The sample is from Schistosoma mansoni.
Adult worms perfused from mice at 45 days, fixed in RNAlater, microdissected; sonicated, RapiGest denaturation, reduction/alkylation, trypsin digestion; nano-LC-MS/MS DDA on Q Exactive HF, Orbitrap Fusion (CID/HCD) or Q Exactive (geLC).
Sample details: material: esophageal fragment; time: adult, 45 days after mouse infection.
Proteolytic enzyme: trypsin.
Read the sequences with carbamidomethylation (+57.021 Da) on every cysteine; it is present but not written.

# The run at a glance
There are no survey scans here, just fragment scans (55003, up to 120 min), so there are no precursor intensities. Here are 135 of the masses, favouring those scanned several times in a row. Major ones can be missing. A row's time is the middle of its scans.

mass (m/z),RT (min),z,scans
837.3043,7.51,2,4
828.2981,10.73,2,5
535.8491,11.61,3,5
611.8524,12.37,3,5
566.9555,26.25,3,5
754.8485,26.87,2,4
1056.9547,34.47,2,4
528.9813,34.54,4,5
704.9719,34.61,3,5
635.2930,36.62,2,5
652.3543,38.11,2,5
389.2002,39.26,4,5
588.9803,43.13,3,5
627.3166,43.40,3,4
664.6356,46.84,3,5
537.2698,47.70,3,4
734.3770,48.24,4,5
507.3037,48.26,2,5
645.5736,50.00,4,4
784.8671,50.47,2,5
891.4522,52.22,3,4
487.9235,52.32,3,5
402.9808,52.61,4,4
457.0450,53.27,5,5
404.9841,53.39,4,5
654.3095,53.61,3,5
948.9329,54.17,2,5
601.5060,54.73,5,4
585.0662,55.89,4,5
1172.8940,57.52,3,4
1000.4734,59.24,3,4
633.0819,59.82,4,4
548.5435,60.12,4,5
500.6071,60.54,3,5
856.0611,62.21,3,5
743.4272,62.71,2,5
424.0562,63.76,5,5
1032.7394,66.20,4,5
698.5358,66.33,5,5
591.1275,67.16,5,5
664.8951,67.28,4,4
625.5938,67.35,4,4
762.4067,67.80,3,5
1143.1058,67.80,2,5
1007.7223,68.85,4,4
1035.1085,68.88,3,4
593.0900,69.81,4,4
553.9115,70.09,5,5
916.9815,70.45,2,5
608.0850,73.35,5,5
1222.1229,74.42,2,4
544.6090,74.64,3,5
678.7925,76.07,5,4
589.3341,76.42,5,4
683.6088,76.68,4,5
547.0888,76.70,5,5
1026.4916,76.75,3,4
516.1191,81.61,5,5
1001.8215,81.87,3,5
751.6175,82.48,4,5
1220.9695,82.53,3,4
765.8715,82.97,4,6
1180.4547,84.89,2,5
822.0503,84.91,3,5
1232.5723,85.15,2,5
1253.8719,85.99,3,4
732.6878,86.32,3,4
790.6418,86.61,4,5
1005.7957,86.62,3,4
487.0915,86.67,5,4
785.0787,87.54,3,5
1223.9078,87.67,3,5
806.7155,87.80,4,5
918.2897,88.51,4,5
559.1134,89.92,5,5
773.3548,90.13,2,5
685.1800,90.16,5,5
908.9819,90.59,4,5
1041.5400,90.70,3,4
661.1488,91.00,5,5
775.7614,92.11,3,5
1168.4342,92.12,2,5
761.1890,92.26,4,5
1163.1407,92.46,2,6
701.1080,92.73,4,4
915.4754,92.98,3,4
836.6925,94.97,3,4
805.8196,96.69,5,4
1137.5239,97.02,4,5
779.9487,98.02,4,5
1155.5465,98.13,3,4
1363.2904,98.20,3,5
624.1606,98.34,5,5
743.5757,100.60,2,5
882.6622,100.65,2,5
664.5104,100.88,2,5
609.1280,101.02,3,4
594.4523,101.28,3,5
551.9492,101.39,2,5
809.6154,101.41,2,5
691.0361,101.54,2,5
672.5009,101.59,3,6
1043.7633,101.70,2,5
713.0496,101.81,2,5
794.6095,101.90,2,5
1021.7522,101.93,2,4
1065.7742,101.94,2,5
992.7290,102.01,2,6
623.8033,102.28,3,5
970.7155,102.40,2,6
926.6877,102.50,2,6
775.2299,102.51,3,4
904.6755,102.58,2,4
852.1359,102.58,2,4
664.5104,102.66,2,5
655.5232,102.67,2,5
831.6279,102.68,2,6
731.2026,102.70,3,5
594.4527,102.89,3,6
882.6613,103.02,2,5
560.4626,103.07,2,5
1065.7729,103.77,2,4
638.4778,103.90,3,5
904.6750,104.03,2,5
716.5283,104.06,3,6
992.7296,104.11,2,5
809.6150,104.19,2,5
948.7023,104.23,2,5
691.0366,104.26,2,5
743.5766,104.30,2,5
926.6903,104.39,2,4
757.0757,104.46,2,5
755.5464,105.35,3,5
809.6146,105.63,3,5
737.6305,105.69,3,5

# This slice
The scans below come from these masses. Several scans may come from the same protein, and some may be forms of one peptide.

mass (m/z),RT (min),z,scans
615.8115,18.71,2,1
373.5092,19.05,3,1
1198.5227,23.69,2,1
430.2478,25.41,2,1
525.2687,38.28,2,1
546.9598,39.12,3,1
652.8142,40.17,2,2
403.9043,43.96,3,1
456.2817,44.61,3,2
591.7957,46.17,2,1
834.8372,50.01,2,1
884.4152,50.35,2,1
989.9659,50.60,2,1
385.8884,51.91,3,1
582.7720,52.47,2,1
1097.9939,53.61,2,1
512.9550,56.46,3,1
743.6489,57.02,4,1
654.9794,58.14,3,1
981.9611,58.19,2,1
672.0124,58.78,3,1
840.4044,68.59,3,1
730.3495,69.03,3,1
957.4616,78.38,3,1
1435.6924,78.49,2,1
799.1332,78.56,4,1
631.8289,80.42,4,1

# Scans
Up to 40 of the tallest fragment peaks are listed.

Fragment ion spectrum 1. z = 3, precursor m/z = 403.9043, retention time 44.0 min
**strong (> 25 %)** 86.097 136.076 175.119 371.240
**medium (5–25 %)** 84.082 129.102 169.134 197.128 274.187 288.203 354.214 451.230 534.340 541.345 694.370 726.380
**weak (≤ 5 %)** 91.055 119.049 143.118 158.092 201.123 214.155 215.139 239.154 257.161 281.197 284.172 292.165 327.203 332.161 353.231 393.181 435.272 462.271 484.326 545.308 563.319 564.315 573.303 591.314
Top hit: YKLTYGLPVR
Match confidence: very high
Alternatives: none found
Source protein: 40S ribosomal protein S3 (C4Q4Q6)
Annotated peaks: 84.082 [K-NH3 immonium]; 86.097 [L/I immonium]; 136.076 [Y immonium]; 158.092 [y1-NH3]; 169.134 [int PV-CO]; 175.119 [y1]; 197.128 [int PV]; 215.139 [int LT]; 257.161 [y2-NH3]; 274.187 [y2]; 292.165 [b2]; 353.231 [y3-H2O]; 354.214 [y3-NH3]; 371.240 [y3]; 484.326 [y4]; 541.345 [y5]; 726.380 [b6]

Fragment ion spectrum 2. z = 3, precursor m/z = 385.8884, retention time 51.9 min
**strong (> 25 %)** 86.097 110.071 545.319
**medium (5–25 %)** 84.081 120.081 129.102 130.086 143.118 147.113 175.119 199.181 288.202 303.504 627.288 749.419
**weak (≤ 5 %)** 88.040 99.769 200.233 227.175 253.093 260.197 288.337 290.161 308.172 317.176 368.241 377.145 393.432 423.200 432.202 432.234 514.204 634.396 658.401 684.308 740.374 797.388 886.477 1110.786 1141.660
Top hit: VGLHDFNLLK
Match confidence: very high
Alternatives: none found
Source protein: protein kinase C (A0A3Q0KJD6)
Annotated peaks: 84.081 [K-NH3 immonium]; 86.097 [L/I immonium]; 88.040 [D immonium]; 110.071 [H immonium]; 120.081 [F immonium]; 129.102 [a2]; 130.086 [y1-NH3]; 147.113 [y1]; 199.181 [int LL-CO]; 227.175 [int LL]; 253.093 [int HD]; 260.197 [y2]; 308.172 [int GLH]; 377.145 [int DFN]; 423.200 [int GLHD]; 514.204 [int HDFN]; 634.396 [y5]; 749.419 [y6]; 886.477 [y7]

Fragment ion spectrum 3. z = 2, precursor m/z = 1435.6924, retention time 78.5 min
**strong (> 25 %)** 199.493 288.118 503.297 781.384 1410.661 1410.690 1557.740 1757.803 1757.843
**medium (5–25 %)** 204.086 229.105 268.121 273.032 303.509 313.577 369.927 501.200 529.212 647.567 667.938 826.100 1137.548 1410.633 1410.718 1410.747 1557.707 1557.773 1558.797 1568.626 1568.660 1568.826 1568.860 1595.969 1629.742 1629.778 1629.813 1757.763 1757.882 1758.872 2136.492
Top hit: LSEALEQENVEAFTTAVQEYDNITR
Match confidence: high
Alternatives: none found
Source protein: Putative soluble NSF attachment protein (SNAP) (A0A3Q0KGK8)
Annotated peaks: 288.118 [int SEA]; 503.297 [y4]; 781.384 [y6]; 1137.548 [y9]; 1410.690 [y12]; 1557.740 [y13]; 1757.843 [y15]

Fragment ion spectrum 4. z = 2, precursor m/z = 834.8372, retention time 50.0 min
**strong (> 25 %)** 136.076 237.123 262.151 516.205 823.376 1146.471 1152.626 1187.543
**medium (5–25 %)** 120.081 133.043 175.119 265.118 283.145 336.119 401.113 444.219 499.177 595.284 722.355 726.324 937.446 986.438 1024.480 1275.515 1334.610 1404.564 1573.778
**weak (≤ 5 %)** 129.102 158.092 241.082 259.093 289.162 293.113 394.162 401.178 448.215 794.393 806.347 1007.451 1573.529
Top hit: TYEECYPMFADSR
Match confidence: very high
Alternatives: none found
Source protein: Putative soluble NSF attachment protein (SNAP) (A0A3Q0KGK8)
Annotated peaks: 120.081 [F immonium]; 133.043 [C(cam) immonium]; 136.076 [Y immonium]; 158.092 [y1-NH3]; 175.119 [y1]; 237.123 [a2]; 241.082 [int EE-H2O]; 259.093 [int EE]; 262.151 [y2]; 265.118 [b2]; 293.113 [int YE]; 394.162 [b3]; 448.215 [y4]; 595.284 [y5]; 726.324 [y6]; 806.347 [y7-NH3]; 823.376 [y7]; 986.438 [y8]; 1146.471 [y9]; 1275.515 [y10]; 1404.564 [y11]
Probably co-isolated: DGYFYSTNANTFNR [z=2] - 289.162 [y2]; 336.119 [b3]; 722.355 [y6]; 937.446 [y8]; 1024.480 [y9]; 1187.543 [y10]; 1334.610 [y11]

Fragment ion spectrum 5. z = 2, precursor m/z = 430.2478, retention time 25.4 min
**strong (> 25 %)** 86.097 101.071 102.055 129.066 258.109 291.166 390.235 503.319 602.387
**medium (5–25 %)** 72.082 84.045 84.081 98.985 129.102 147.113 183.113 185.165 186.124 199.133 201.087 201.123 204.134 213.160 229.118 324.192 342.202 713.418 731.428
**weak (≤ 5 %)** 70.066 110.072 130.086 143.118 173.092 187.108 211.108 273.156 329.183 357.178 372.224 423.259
Top hit: GAEVIVSGK
Match confidence: very high
Alternatives: none found
Source protein: 40S ribosomal protein S3 (C4Q4Q6)
Annotated peaks: 72.082 [V immonium]; 84.045 [E-H2O immonium]; 84.081 [K-NH3 immonium]; 86.097 [L/I immonium]; 101.071 [a2]; 102.055 [E immonium]; 129.066 [b2]; 129.102 [y1-H2O]; 130.086 [y1-NH3]; 147.113 [y1]; 173.092 [int AE-CO]; 185.165 [int VI-CO]; 186.124 [y2-H2O]; 187.108 [y2-NH3]; 201.087 [int AE]; 201.123 [int EV-CO]; 204.134 [y2]; 211.108 [int EV-H2O]; 213.160 [int VI]; 229.118 [int EV]; 258.109 [b3]; 273.156 [y3-H2O]; 291.166 [y3]; 324.192 [int EVI-H2O]; 329.183 [a4]; 342.202 [int EVI]; 357.178 [b4]; 372.224 [y4-H2O]; 390.235 [y4]; 503.319 [y5]; 602.387 [y6]; 713.418 [y7-H2O]; 731.428 [y7]

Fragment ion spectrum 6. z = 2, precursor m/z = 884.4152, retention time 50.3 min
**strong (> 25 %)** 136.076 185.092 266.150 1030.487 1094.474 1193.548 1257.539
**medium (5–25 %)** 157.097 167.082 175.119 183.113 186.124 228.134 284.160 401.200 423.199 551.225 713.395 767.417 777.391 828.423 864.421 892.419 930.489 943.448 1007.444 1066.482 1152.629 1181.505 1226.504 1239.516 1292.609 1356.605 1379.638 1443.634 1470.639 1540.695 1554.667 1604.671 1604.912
Top hit: LNPSVYSDDIINRDM(+15.99)
Match confidence: very high
Alternatives: none found
Source protein: Neural proliferation differentiation and control protein (A0A5K4FBA6)
Annotated peaks: 136.076 [Y immonium]; 157.097 [int PS-CO]; 167.082 [int PS-H2O]; 185.092 [int PS]; 228.134 [b2]; 266.150 [int PSV-H2O]; 284.160 [int PSV]; 551.225 [y4]; 713.395 [y6-CH4SO]; 777.391 [y6]; 828.423 [y7-CH4SO]; 892.419 [y7]; 943.448 [y8-CH4SO]; 1007.444 [y8]; 1094.474 [y9]; 1193.548 [y10-CH4SO]; 1239.516 [y10-H2O]; 1257.539 [y10]; 1292.609 [y11-CH4SO]; 1356.605 [y11]; 1379.638 [y12-CH4SO]; 1443.634 [y12]; 1540.695 [y13]

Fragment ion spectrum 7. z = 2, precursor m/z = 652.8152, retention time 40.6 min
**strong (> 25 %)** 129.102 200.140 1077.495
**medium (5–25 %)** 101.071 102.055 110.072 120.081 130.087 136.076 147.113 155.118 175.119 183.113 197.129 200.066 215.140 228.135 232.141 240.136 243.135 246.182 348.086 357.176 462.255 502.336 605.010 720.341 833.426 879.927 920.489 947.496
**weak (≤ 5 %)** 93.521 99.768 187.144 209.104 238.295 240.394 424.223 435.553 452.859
Top hit: NIEDLEESEVK
Match confidence: very high
Alternatives: none found
Source protein: FERM domain-containing protein (A0A5K4F1E6)
Annotated peaks: 102.055 [E immonium]; 129.102 [y1-H2O]; 130.087 [y1-NH3]; 147.113 [y1]; 200.140 [a2]; 215.140 [int IE-CO]; 228.135 [b2]; 243.135 [int IE]; 246.182 [y2]; 357.176 [b3]; 462.255 [y4]; 720.341 [y6]; 833.426 [y7]; 1077.495 [y9]

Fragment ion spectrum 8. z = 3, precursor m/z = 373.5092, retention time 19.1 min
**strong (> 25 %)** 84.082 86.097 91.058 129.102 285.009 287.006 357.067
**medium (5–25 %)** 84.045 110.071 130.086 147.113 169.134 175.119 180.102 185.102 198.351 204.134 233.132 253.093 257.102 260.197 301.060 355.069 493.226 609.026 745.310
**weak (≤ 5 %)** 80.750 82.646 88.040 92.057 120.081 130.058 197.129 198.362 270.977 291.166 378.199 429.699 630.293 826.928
Top hit: IM(+15.99)LDHDSSGK
Match confidence: very high
Alternatives: none found
Source protein: 40S ribosomal protein S3 (C4Q4Q6)
Annotated peaks: 84.082 [K-NH3 immonium]; 86.097 [L/I immonium]; 88.040 [D immonium]; 110.071 [H immonium]; 129.102 [y1-H2O]; 130.086 [y1-NH3]; 147.113 [y1]; 197.129 [b2-CH4SO]; 204.134 [y2]; 233.132 [a2]; 291.166 [y3]; 378.199 [y4]; 429.699 [y8++]; 493.226 [y5]; 745.310 [y7]

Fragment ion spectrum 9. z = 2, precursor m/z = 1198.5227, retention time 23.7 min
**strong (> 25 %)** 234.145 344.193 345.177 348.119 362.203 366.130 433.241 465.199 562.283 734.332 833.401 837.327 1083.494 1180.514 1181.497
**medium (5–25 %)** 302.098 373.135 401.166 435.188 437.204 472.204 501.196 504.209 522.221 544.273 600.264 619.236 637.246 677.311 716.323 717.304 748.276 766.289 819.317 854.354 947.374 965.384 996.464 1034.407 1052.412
Top hit: unassigned

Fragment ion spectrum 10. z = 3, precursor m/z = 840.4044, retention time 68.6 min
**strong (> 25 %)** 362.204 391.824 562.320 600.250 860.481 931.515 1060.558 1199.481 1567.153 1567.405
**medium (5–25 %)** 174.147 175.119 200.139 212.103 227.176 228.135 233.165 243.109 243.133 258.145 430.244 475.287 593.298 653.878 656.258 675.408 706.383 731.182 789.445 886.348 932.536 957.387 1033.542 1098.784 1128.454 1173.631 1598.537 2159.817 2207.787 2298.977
Top hit: M(+15.99)AHNWTEAGNAFLEAANLSLSQK
Match confidence: very high
Alternatives: none found
Source protein: Putative soluble NSF attachment protein (SNAP) (A0A3Q0KGK8)
Annotated peaks: 200.139 [int NL-CO]; 228.135 [int NL]; 243.109 [int AGN]; 243.133 [int LE]; 258.145 [y2-NH3]; 362.204 [y3]; 475.287 [y4]; 562.320 [y5]; 600.250 [b11++]; 656.258 [b5]; 675.408 [y6]; 789.445 [y7]; 860.481 [y8]; 886.348 [b7]; 931.515 [y9]; 957.387 [b8]; 1060.558 [y10]; 1128.454 [b10]; 1173.631 [y11]; 1199.481 [b11]

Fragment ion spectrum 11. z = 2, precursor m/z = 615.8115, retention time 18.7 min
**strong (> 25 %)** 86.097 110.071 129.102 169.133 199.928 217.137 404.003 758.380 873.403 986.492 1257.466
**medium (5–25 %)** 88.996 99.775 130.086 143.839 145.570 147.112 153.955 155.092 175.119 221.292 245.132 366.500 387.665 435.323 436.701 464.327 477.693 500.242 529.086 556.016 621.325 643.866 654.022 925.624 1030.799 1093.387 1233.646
Top hit: IMLDHDSSGKK
Match confidence: very high
Alternatives: none found
Source protein: 40S ribosomal protein S3 (C4Q4Q6)
Annotated peaks: 86.097 [L/I immonium]; 110.071 [H immonium]; 129.102 [y1-H2O]; 130.086 [y1-NH3]; 147.112 [y1]; 217.137 [a2]; 245.132 [b2]; 621.325 [y6]; 758.380 [y7]; 873.403 [y8]; 986.492 [y9]

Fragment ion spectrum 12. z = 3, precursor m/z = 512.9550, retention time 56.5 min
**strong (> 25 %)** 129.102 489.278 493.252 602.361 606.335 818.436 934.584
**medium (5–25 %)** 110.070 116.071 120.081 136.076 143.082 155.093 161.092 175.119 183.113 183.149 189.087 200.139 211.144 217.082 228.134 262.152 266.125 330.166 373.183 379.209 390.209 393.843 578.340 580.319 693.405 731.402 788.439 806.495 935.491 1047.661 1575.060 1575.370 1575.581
Top hit: HQINLLSEIVQSR
Match confidence: very high
Alternatives: none found
Source protein: SARC (Q32TF5)
Annotated peaks: 110.070 [H immonium]; 175.119 [y1]; 189.087 [int SE-CO]; 200.139 [int IN-CO]; 217.082 [int SE]; 228.134 [int IN]; 262.152 [y2]; 266.125 [b2]; 330.166 [int LSE]; 373.183 [y3-NH3]; 379.209 [b3]; 390.209 [y3]; 489.278 [y4]; 493.252 [b4]; 578.340 [a5]; 602.361 [y5]; 606.335 [b5]; 731.402 [y6]; 788.439 [b7-H2O]; 818.436 [y7]; 935.491 [b8]

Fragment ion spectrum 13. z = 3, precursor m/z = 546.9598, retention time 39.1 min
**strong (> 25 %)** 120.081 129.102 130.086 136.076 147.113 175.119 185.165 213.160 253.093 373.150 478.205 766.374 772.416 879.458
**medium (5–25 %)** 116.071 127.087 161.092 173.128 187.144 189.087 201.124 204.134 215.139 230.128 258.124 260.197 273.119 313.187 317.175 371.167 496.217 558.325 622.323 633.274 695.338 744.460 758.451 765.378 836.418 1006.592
Top hit: HDAATHYVNASLVLK
Match confidence: high
Alternatives: none found
Source protein: Putative soluble NSF attachment protein (SNAP) (A0A3Q0KGK8)
Annotated peaks: 129.102 [y1-H2O]; 130.086 [y1-NH3]; 136.076 [Y immonium]; 147.113 [y1]; 253.093 [b2]; 260.197 [y2]; 273.119 [int NAS]; 478.205 [b5-H2O]; 496.217 [b5]; 633.274 [b6]; 744.460 [y7]; 1006.592 [y9]

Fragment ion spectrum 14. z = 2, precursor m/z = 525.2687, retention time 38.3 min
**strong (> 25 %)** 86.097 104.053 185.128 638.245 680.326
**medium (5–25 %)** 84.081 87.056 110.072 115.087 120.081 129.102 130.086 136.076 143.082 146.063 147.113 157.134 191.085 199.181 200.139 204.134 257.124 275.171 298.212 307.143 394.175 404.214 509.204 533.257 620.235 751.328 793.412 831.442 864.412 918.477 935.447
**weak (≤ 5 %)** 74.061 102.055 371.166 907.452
Top hit: AANLFEEAGK
Match confidence: very high
Alternatives: none found
Source protein: Putative soluble NSF attachment protein (SNAP) (A0A3Q0KGK8)
Annotated peaks: 84.081 [K-NH3 immonium]; 86.097 [L/I immonium]; 87.056 [N immonium]; 102.055 [E immonium]; 115.087 [a2]; 120.081 [F immonium]; 129.102 [y1-H2O]; 130.086 [y1-NH3]; 143.082 [b2]; 147.113 [y1]; 204.134 [y2]; 257.124 [b3]; 275.171 [y3]; 404.214 [y4]; 533.257 [y5]; 680.326 [y6]; 793.412 [y7]; 907.452 [y8]

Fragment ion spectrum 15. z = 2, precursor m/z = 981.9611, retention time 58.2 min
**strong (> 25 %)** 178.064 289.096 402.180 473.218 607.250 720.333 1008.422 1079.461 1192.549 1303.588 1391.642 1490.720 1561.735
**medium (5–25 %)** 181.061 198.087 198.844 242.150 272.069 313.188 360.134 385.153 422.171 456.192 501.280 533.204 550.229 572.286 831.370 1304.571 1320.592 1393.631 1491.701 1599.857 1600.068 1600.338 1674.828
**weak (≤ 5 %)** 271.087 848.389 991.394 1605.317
Top hit: CQLAVAQLACQLGQCDK
Match confidence: very high
Alternatives: none found
Source protein: Putative soluble NSF attachment protein (SNAP) (A0A3Q0KGK8)
Annotated peaks: 242.150 [int QL]; 271.087 [b2-H2O]; 272.069 [b2-NH3]; 289.096 [b2]; 313.188 [int QLA]; 360.134 [int ACQ]; 385.153 [b3-NH3]; 402.180 [b3]; 422.171 [y3]; 456.192 [b4-NH3]; 473.218 [b4]; 533.204 [y4-NH3]; 550.229 [y4]; 572.286 [b5]; 607.250 [y5]; 720.333 [y6]; 831.370 [y7-NH3]; 848.389 [y7]; 991.394 [y8-NH3]; 1008.422 [y8]; 1079.461 [y9]; 1192.549 [y10]; 1303.588 [y11-NH3]; 1320.592 [y11]; 1391.642 [y12]; 1490.720 [y13]; 1561.735 [y14]; 1674.828 [y15]

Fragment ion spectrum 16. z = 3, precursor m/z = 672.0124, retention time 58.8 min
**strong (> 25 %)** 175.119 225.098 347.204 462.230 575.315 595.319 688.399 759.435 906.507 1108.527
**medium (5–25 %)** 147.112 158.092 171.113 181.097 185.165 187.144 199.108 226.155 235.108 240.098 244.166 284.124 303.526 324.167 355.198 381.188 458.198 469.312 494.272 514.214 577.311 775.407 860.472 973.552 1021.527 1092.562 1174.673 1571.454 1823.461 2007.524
Top hit: SHVGLTPTEADFALLDTAR
Match confidence: very high
Alternatives: none found
Source protein: FERM domain-containing protein (A0A5K4F1E6)
Annotated peaks: 158.092 [y1-NH3]; 171.113 [int GL]; 175.119 [y1]; 181.097 [int TP-H2O]; 199.108 [int TP]; 225.098 [b2]; 324.167 [b3]; 347.204 [y3]; 381.188 [b4]; 462.230 [y4]; 494.272 [b5]; 514.214 [int PTEAD]; 575.315 [y5]; 577.311 [b6-H2O]; 595.319 [b6]; 688.399 [y6]; 759.435 [y7]; 775.407 [b8-H2O]; 906.507 [y8]; 1021.527 [y9]; 1092.562 [y10]; 1108.527 [b11]

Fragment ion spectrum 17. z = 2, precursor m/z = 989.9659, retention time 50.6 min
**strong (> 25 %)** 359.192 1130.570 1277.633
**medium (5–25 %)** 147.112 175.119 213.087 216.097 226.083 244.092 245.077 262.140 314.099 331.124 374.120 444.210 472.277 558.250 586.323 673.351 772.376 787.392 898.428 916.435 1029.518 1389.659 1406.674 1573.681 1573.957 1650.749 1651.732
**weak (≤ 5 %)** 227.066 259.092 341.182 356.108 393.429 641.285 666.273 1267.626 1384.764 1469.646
Top hit: LSQDEEFTLENSNLPDK
Match confidence: very high
Alternatives: none found
Source protein: Neural proliferation differentiation and control protein (A0A5K4FBA6)
Annotated peaks: 147.112 [y1]; 213.087 [int PD]; 216.097 [int SQ]; 227.066 [int DE-H2O]; 244.092 [int QD]; 245.077 [int DE]; 259.092 [int EE]; 262.140 [y2]; 331.124 [int SQD]; 341.182 [y3-H2O]; 356.108 [int DEE-H2O]; 359.192 [y3]; 374.120 [int DEE]; 444.210 [b4]; 472.277 [y4]; 586.323 [y5]; 673.351 [y6]; 787.392 [y7]; 898.428 [y8-H2O]; 916.435 [y8]; 1029.518 [y9]; 1130.570 [y10]; 1277.633 [y11]; 1389.659 [y12-NH3]; 1406.674 [y12]; 1650.749 [y14]

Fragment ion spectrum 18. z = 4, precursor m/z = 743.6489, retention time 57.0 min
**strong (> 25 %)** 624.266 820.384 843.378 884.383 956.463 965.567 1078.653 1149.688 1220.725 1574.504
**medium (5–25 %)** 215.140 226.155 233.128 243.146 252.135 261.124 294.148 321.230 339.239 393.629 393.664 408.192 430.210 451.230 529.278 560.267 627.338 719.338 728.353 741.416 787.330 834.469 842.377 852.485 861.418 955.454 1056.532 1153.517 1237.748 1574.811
Top hit: KPLPDTVTILAAKEEVLPTAPYSENKM(+15.99)
Match confidence: very high
Alternatives: none found
Source protein: 40S ribosomal protein S3 (C4Q4Q6)
Annotated peaks: 215.140 [int TI]; 226.155 [b2]; 233.128 [int PY-CO]; 243.146 [int NK]; 261.124 [int PY]; 294.148 [y2]; 321.230 [b3-H2O]; 339.239 [b3]; 408.192 [y3]; 560.267 [y5-CH4SO]; 624.266 [y5]; 627.338 [int PDTVTI]; 719.338 [int PYSENK]; 787.330 [y6]; 820.384 [y7-CH4SO]; 834.469 [b8-H2O]; 852.485 [b8]; 884.383 [y7]; 965.567 [b9]; 1078.653 [b10]; 1149.688 [b11]; 1153.517 [y10]; 1220.725 [b12]

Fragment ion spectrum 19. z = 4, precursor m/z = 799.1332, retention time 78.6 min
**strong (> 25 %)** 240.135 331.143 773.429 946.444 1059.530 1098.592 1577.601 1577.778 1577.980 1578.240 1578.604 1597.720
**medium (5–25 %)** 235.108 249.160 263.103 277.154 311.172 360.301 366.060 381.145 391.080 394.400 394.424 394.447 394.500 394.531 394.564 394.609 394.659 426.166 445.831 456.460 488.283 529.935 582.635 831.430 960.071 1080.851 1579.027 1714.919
Top hit: LGCAPNSSFGDIMEHGFFKPIDWVALER
Match confidence: low
Alternatives: none found
Source protein: protein kinase C (A0A3Q0KJD6), if the peptide is right
Annotated peaks: 331.143 [b3]; 488.283 [y4]; 773.429 [y6]; 1098.592 [y9]; 1714.919 [y14]

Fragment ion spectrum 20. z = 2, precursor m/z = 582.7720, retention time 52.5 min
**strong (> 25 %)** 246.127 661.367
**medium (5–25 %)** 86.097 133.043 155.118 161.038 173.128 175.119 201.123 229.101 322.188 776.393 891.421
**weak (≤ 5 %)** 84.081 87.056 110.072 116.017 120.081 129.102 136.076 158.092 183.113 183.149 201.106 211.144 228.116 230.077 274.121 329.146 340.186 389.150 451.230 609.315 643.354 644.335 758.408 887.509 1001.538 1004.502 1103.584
Top hit: CIDDPLEFR
Match confidence: very high
Alternatives: none found
Source protein: SARC (Q32TF5)
Annotated peaks: 86.097 [L/I immonium]; 120.081 [F immonium]; 133.043 [a1]; 158.092 [y1-NH3]; 175.119 [y1]; 183.149 [int PL-CO]; 211.144 [int PL]; 246.127 [a2]; 274.121 [b2]; 322.188 [y2]; 340.186 [int PLE]; 389.150 [b3]; 451.230 [y3]; 643.354 [y5-H2O]; 644.335 [y5-NH3]; 661.367 [y5]; 776.393 [y6]; 891.421 [y7]; 1004.502 [y8]

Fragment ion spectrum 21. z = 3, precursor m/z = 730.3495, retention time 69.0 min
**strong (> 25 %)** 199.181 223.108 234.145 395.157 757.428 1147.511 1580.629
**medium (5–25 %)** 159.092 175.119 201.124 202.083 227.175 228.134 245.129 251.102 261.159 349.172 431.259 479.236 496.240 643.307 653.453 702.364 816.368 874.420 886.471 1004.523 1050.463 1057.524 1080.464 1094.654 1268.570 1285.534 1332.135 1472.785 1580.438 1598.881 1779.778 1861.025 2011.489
Top hit: IISYSNINHPFMEFFDSK
Match confidence: high
Alternatives: none found
Source protein: Neural proliferation differentiation and control protein (A0A5K4FBA6)
Annotated peaks: 199.181 [a2]; 227.175 [b2]; 234.145 [y2]; 349.172 [y3]; 479.236 [int NINH]; 496.240 [y4]; 643.307 [y5]; 1050.463 [y8]; 1147.511 [y9]

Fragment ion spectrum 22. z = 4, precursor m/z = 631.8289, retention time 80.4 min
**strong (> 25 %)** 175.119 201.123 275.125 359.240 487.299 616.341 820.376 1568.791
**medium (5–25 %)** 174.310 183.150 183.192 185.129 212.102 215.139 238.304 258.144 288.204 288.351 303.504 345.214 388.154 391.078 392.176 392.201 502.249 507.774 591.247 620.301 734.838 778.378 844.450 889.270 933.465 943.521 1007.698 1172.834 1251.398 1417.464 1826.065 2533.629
Top hit: HHMTIAEIYEKDLVDIEQAIR
Match confidence: very high
Alternatives: none found
Source protein: Putative soluble NSF attachment protein (SNAP) (A0A3Q0KGK8)
Annotated peaks: 175.119 [y1]; 185.129 [int IA]; 215.139 [int TI]; 258.144 [int EK]; 275.125 [b2]; 288.204 [y2]; 359.240 [y3]; 388.154 [b3-H2O]; 487.299 [y4]; 616.341 [y5]; 620.301 [b5]; 820.376 [b7]; 844.450 [y7]; 933.465 [b8]; 943.521 [y8]

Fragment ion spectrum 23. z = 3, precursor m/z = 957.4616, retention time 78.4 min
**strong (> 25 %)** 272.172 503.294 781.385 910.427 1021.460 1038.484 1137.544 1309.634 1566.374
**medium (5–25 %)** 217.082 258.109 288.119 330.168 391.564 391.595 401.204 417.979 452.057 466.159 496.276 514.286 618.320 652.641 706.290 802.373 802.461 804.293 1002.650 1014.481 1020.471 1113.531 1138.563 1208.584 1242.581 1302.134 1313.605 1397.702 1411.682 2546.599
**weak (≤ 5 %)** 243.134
The same neutral mass as scan 3, at another charge and at about the same time. Recurring here: scan 3's y4, y6 and y9.
Top hit: LSEALEQENVEAFTTAVQEYDNITR
Match confidence: very high
Alternatives: none found
Source protein: Putative soluble NSF attachment protein (SNAP) (A0A3Q0KGK8)
Annotated peaks: 217.082 [int SE]; 243.134 [int LE]; 258.109 [int EQ]; 288.119 [int SEA]; 330.168 [b3]; 401.204 [b4]; 496.276 [b5-H2O]; 503.294 [y4]; 514.286 [b5]; 618.320 [y5]; 781.385 [y6]; 910.427 [y7]; 1014.481 [b9]; 1020.471 [y8-H2O]; 1021.460 [y8-NH3]; 1038.484 [y8]; 1113.531 [b10]; 1137.544 [y9]; 1208.584 [y10]; 1242.581 [b11]; 1309.634 [y11]; 1313.605 [b12]

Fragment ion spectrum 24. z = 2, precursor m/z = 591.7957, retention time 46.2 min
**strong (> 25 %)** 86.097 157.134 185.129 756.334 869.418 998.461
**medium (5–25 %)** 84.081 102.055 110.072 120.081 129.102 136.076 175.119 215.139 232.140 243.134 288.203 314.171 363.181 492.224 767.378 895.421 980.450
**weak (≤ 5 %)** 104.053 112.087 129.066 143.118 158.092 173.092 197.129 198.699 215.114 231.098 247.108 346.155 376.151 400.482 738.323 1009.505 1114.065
Top hit: AIEIYTEMGR
Match confidence: very high
Alternatives: none found
Source protein: Putative soluble NSF attachment protein (SNAP) (A0A3Q0KGK8)
Annotated peaks: 86.097 [L/I immonium]; 102.055 [E immonium]; 104.053 [M immonium]; 112.087 [R-NH3 immonium]; 136.076 [Y immonium]; 157.134 [a2]; 158.092 [y1-NH3]; 175.119 [y1]; 185.129 [b2]; 215.114 [y2-NH3]; 215.139 [int IE-CO]; 231.098 [int TE]; 232.140 [y2]; 243.134 [int IE]; 314.171 [b3]; 346.155 [y3-NH3]; 363.181 [y3]; 492.224 [y4]; 738.323 [y6-H2O]; 756.334 [y6]; 869.418 [y7]; 980.450 [y8-H2O]; 998.461 [y8]

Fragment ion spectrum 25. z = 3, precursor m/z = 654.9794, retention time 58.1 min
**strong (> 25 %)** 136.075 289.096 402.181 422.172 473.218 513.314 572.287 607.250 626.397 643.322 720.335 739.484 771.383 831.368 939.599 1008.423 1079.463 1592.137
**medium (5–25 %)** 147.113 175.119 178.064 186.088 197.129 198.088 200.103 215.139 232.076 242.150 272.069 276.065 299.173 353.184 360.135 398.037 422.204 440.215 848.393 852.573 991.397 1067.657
Same neutral mass as scan 15, in a different charge state and at about the same time. Shared peaks include that scan's b4, b5, y3, y5, y6, y7, y8 and y9.
Top hit: CQLAVAQLACQLGQCDK
Match confidence: very high
Alternatives: none found
Source protein: Putative soluble NSF attachment protein (SNAP) (A0A3Q0KGK8)
Annotated peaks: 147.113 [y1]; 186.088 [int GQ]; 200.103 [int AQ]; 232.076 [int AC]; 242.150 [int QL]; 272.069 [b2-NH3]; 276.065 [int CD]; 289.096 [b2]; 299.173 [int VAQ]; 360.135 [int ACQ]; 402.181 [b3]; 422.172 [y3]; 473.218 [b4]; 572.287 [b5]; 607.250 [y5]; 643.322 [b6]; 720.335 [y6]; 771.383 [b7]; 831.368 [y7-NH3]; 848.393 [y7]; 991.397 [y8-NH3]; 1008.423 [y8]; 1079.463 [y9]

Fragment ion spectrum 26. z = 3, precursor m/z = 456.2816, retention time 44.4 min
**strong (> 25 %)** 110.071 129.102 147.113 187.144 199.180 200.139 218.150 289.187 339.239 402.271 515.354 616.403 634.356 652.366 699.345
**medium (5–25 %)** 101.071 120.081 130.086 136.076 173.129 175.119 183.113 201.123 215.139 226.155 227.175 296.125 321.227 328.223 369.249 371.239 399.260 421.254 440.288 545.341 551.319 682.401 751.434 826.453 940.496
Top hit: KPLPDTVTILAAK
Match confidence: very high
Alternatives: none found
Source protein: 40S ribosomal protein S3 (C4Q4Q6)
Annotated peaks: 129.102 [y1-H2O]; 130.086 [y1-NH3]; 147.113 [y1]; 187.144 [int TI-CO]; 200.139 [y2-H2O]; 201.123 [y2-NH3]; 215.139 [int TI]; 218.150 [y2]; 226.155 [b2]; 289.187 [y3]; 321.227 [b3-H2O]; 328.223 [int TIL]; 339.239 [b3]; 369.249 [int ILAA]; 399.260 [int TILA]; 402.271 [y4]; 515.354 [y5]; 551.319 [b5]; 616.403 [y6]; 634.356 [b6-H2O]; 652.366 [b6]; 751.434 [b7]
Probably co-isolated: LISLNGSHSIIGR [z=3] - 175.119 [y1]; 227.175 [b2]; 545.341 [y5]; 682.401 [y6]; 826.453 [y8]; 940.496 [y9]

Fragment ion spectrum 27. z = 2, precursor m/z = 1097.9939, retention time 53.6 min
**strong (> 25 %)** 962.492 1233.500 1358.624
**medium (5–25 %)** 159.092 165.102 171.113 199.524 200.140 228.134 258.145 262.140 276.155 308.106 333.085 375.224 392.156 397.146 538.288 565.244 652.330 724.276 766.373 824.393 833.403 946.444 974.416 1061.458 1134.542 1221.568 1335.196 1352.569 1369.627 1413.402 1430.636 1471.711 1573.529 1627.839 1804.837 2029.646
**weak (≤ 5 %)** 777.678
Top hit: FCDGLMIHSGDPVNNYIDK
Match confidence: very high
Alternatives: none found
Source protein: 40S ribosomal protein S3 (C4Q4Q6)
Annotated peaks: 171.113 [int GL]; 262.140 [y2]; 308.106 [b2]; 333.085 [int CDG]; 375.224 [y3]; 392.156 [int NNY]; 397.146 [int HSGD]; 538.288 [y4]; 652.330 [y5]; 724.276 [b6]; 766.373 [y6]; 962.492 [y8]; 974.416 [b8]; 1061.458 [b9]; 1134.542 [y10]; 1221.568 [y11]; 1233.500 [b11]; 1358.624 [y12]; 1471.711 [y13]

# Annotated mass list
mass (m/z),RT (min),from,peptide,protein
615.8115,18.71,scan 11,IMLDHDSSGKK,40S ribosomal protein S3 (C4Q4Q6)
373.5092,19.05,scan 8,IM(+15.99)LDHDSSGK,40S ribosomal protein S3 (C4Q4Q6)
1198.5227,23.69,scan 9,unassigned,-
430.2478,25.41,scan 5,GAEVIVSGK,40S ribosomal protein S3 (C4Q4Q6)
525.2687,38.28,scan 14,AANLFEEAGK,Putative soluble NSF attachment protein (SNAP) (A0A3Q0KGK8)
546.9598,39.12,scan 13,HDAATHYVNASLVLK,Putative soluble NSF attachment protein (SNAP) (A0A3Q0KGK8)
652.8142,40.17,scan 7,NIEDLEESEVK,FERM domain-containing protein (A0A5K4F1E6)
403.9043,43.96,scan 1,YKLTYGLPVR,40S ribosomal protein S3 (C4Q4Q6)
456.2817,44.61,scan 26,KPLPDTVTILAAK,40S ribosomal protein S3 (C4Q4Q6)
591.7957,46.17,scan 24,AIEIYTEMGR,Putative soluble NSF attachment protein (SNAP) (A0A3Q0KGK8)
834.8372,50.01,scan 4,TYEECYPMFADSR,Putative soluble NSF attachment protein (SNAP) (A0A3Q0KGK8)
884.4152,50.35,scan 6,LNPSVYSDDIINRDM(+15.99),Neural proliferation differentiation and control protein (A0A5K4FBA6)
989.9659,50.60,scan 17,LSQDEEFTLENSNLPDK,Neural proliferation differentiation and control protein (A0A5K4FBA6)
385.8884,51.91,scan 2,VGLHDFNLLK,protein kinase C (A0A3Q0KJD6)
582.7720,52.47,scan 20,CIDDPLEFR,SARC (Q32TF5)
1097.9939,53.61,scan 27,FCDGLMIHSGDPVNNYIDK,40S ribosomal protein S3 (C4Q4Q6)
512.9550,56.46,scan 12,HQINLLSEIVQSR,SARC (Q32TF5)
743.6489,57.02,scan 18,KPLPDTVTILAAKEEVLPTAPYSENKM(+15.99),40S ribosomal protein S3 (C4Q4Q6)
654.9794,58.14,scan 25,CQLAVAQLACQLGQCDK,Putative soluble NSF attachment protein (SNAP) (A0A3Q0KGK8)
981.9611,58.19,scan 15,CQLAVAQLACQLGQCDK,Putative soluble NSF attachment protein (SNAP) (A0A3Q0KGK8)
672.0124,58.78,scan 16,SHVGLTPTEADFALLDTAR,FERM domain-containing protein (A0A5K4F1E6)
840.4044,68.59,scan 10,M(+15.99)AHNWTEAGNAFLEAANLSLSQK,Putative soluble NSF attachment protein (SNAP) (A0A3Q0KGK8)
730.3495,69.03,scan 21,IISYSNINHPFMEFFDSK,Neural proliferation differentiation and control protein (A0A5K4FBA6)
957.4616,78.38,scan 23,LSEALEQENVEAFTTAVQEYDNITR,Putative soluble NSF attachment protein (SNAP) (A0A3Q0KGK8)
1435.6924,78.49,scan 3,LSEALEQENVEAFTTAVQEYDNITR,Putative soluble NSF attachment protein (SNAP) (A0A3Q0KGK8)
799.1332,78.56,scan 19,LGCAPNSSFGDIMEHGFFKPIDWVALER (uncertain),"protein kinase C (A0A3Q0KJD6), if the peptide is right"
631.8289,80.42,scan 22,HHMTIAEIYEKDLVDIEQAIR,Putative soluble NSF attachment protein (SNAP) (A0A3Q0KGK8)

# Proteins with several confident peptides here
- Scans 1, 5, 8, 11, 18, 26 and 27: 7 peptides of 40S ribosomal protein S3 (C4Q4Q6). These scans cover residues 109-118, 135-143, 154-172, 190-200 and 204-230 of its 230 residues.
- Scans 3, 4, 10, 13, 14, 15, 22, 23, 24 and 25: 8 peptides of Putative soluble NSF attachment protein (SNAP) (A0A3Q0KGK8). These scans cover residues 49-71, 74-88, 102-111, 118-138, 159-185, 222-234 and 246-270 of its 293 residues.
- Scans 6, 17 and 21: 3 peptides of Neural proliferation differentiation and control protein (A0A5K4FBA6). These scans cover residues 80-112 and 170-186 of its 351 residues.
- Scans 7 and 16: 2 peptides of FERM domain-containing protein (A0A5K4F1E6). These scans cover residues 178-196 and 449-459 of its 2934 residues.
- Scans 12 and 20: 2 peptides of SARC (Q32TF5). These scans cover residues 21-33 and 252-260 of its 303 residues.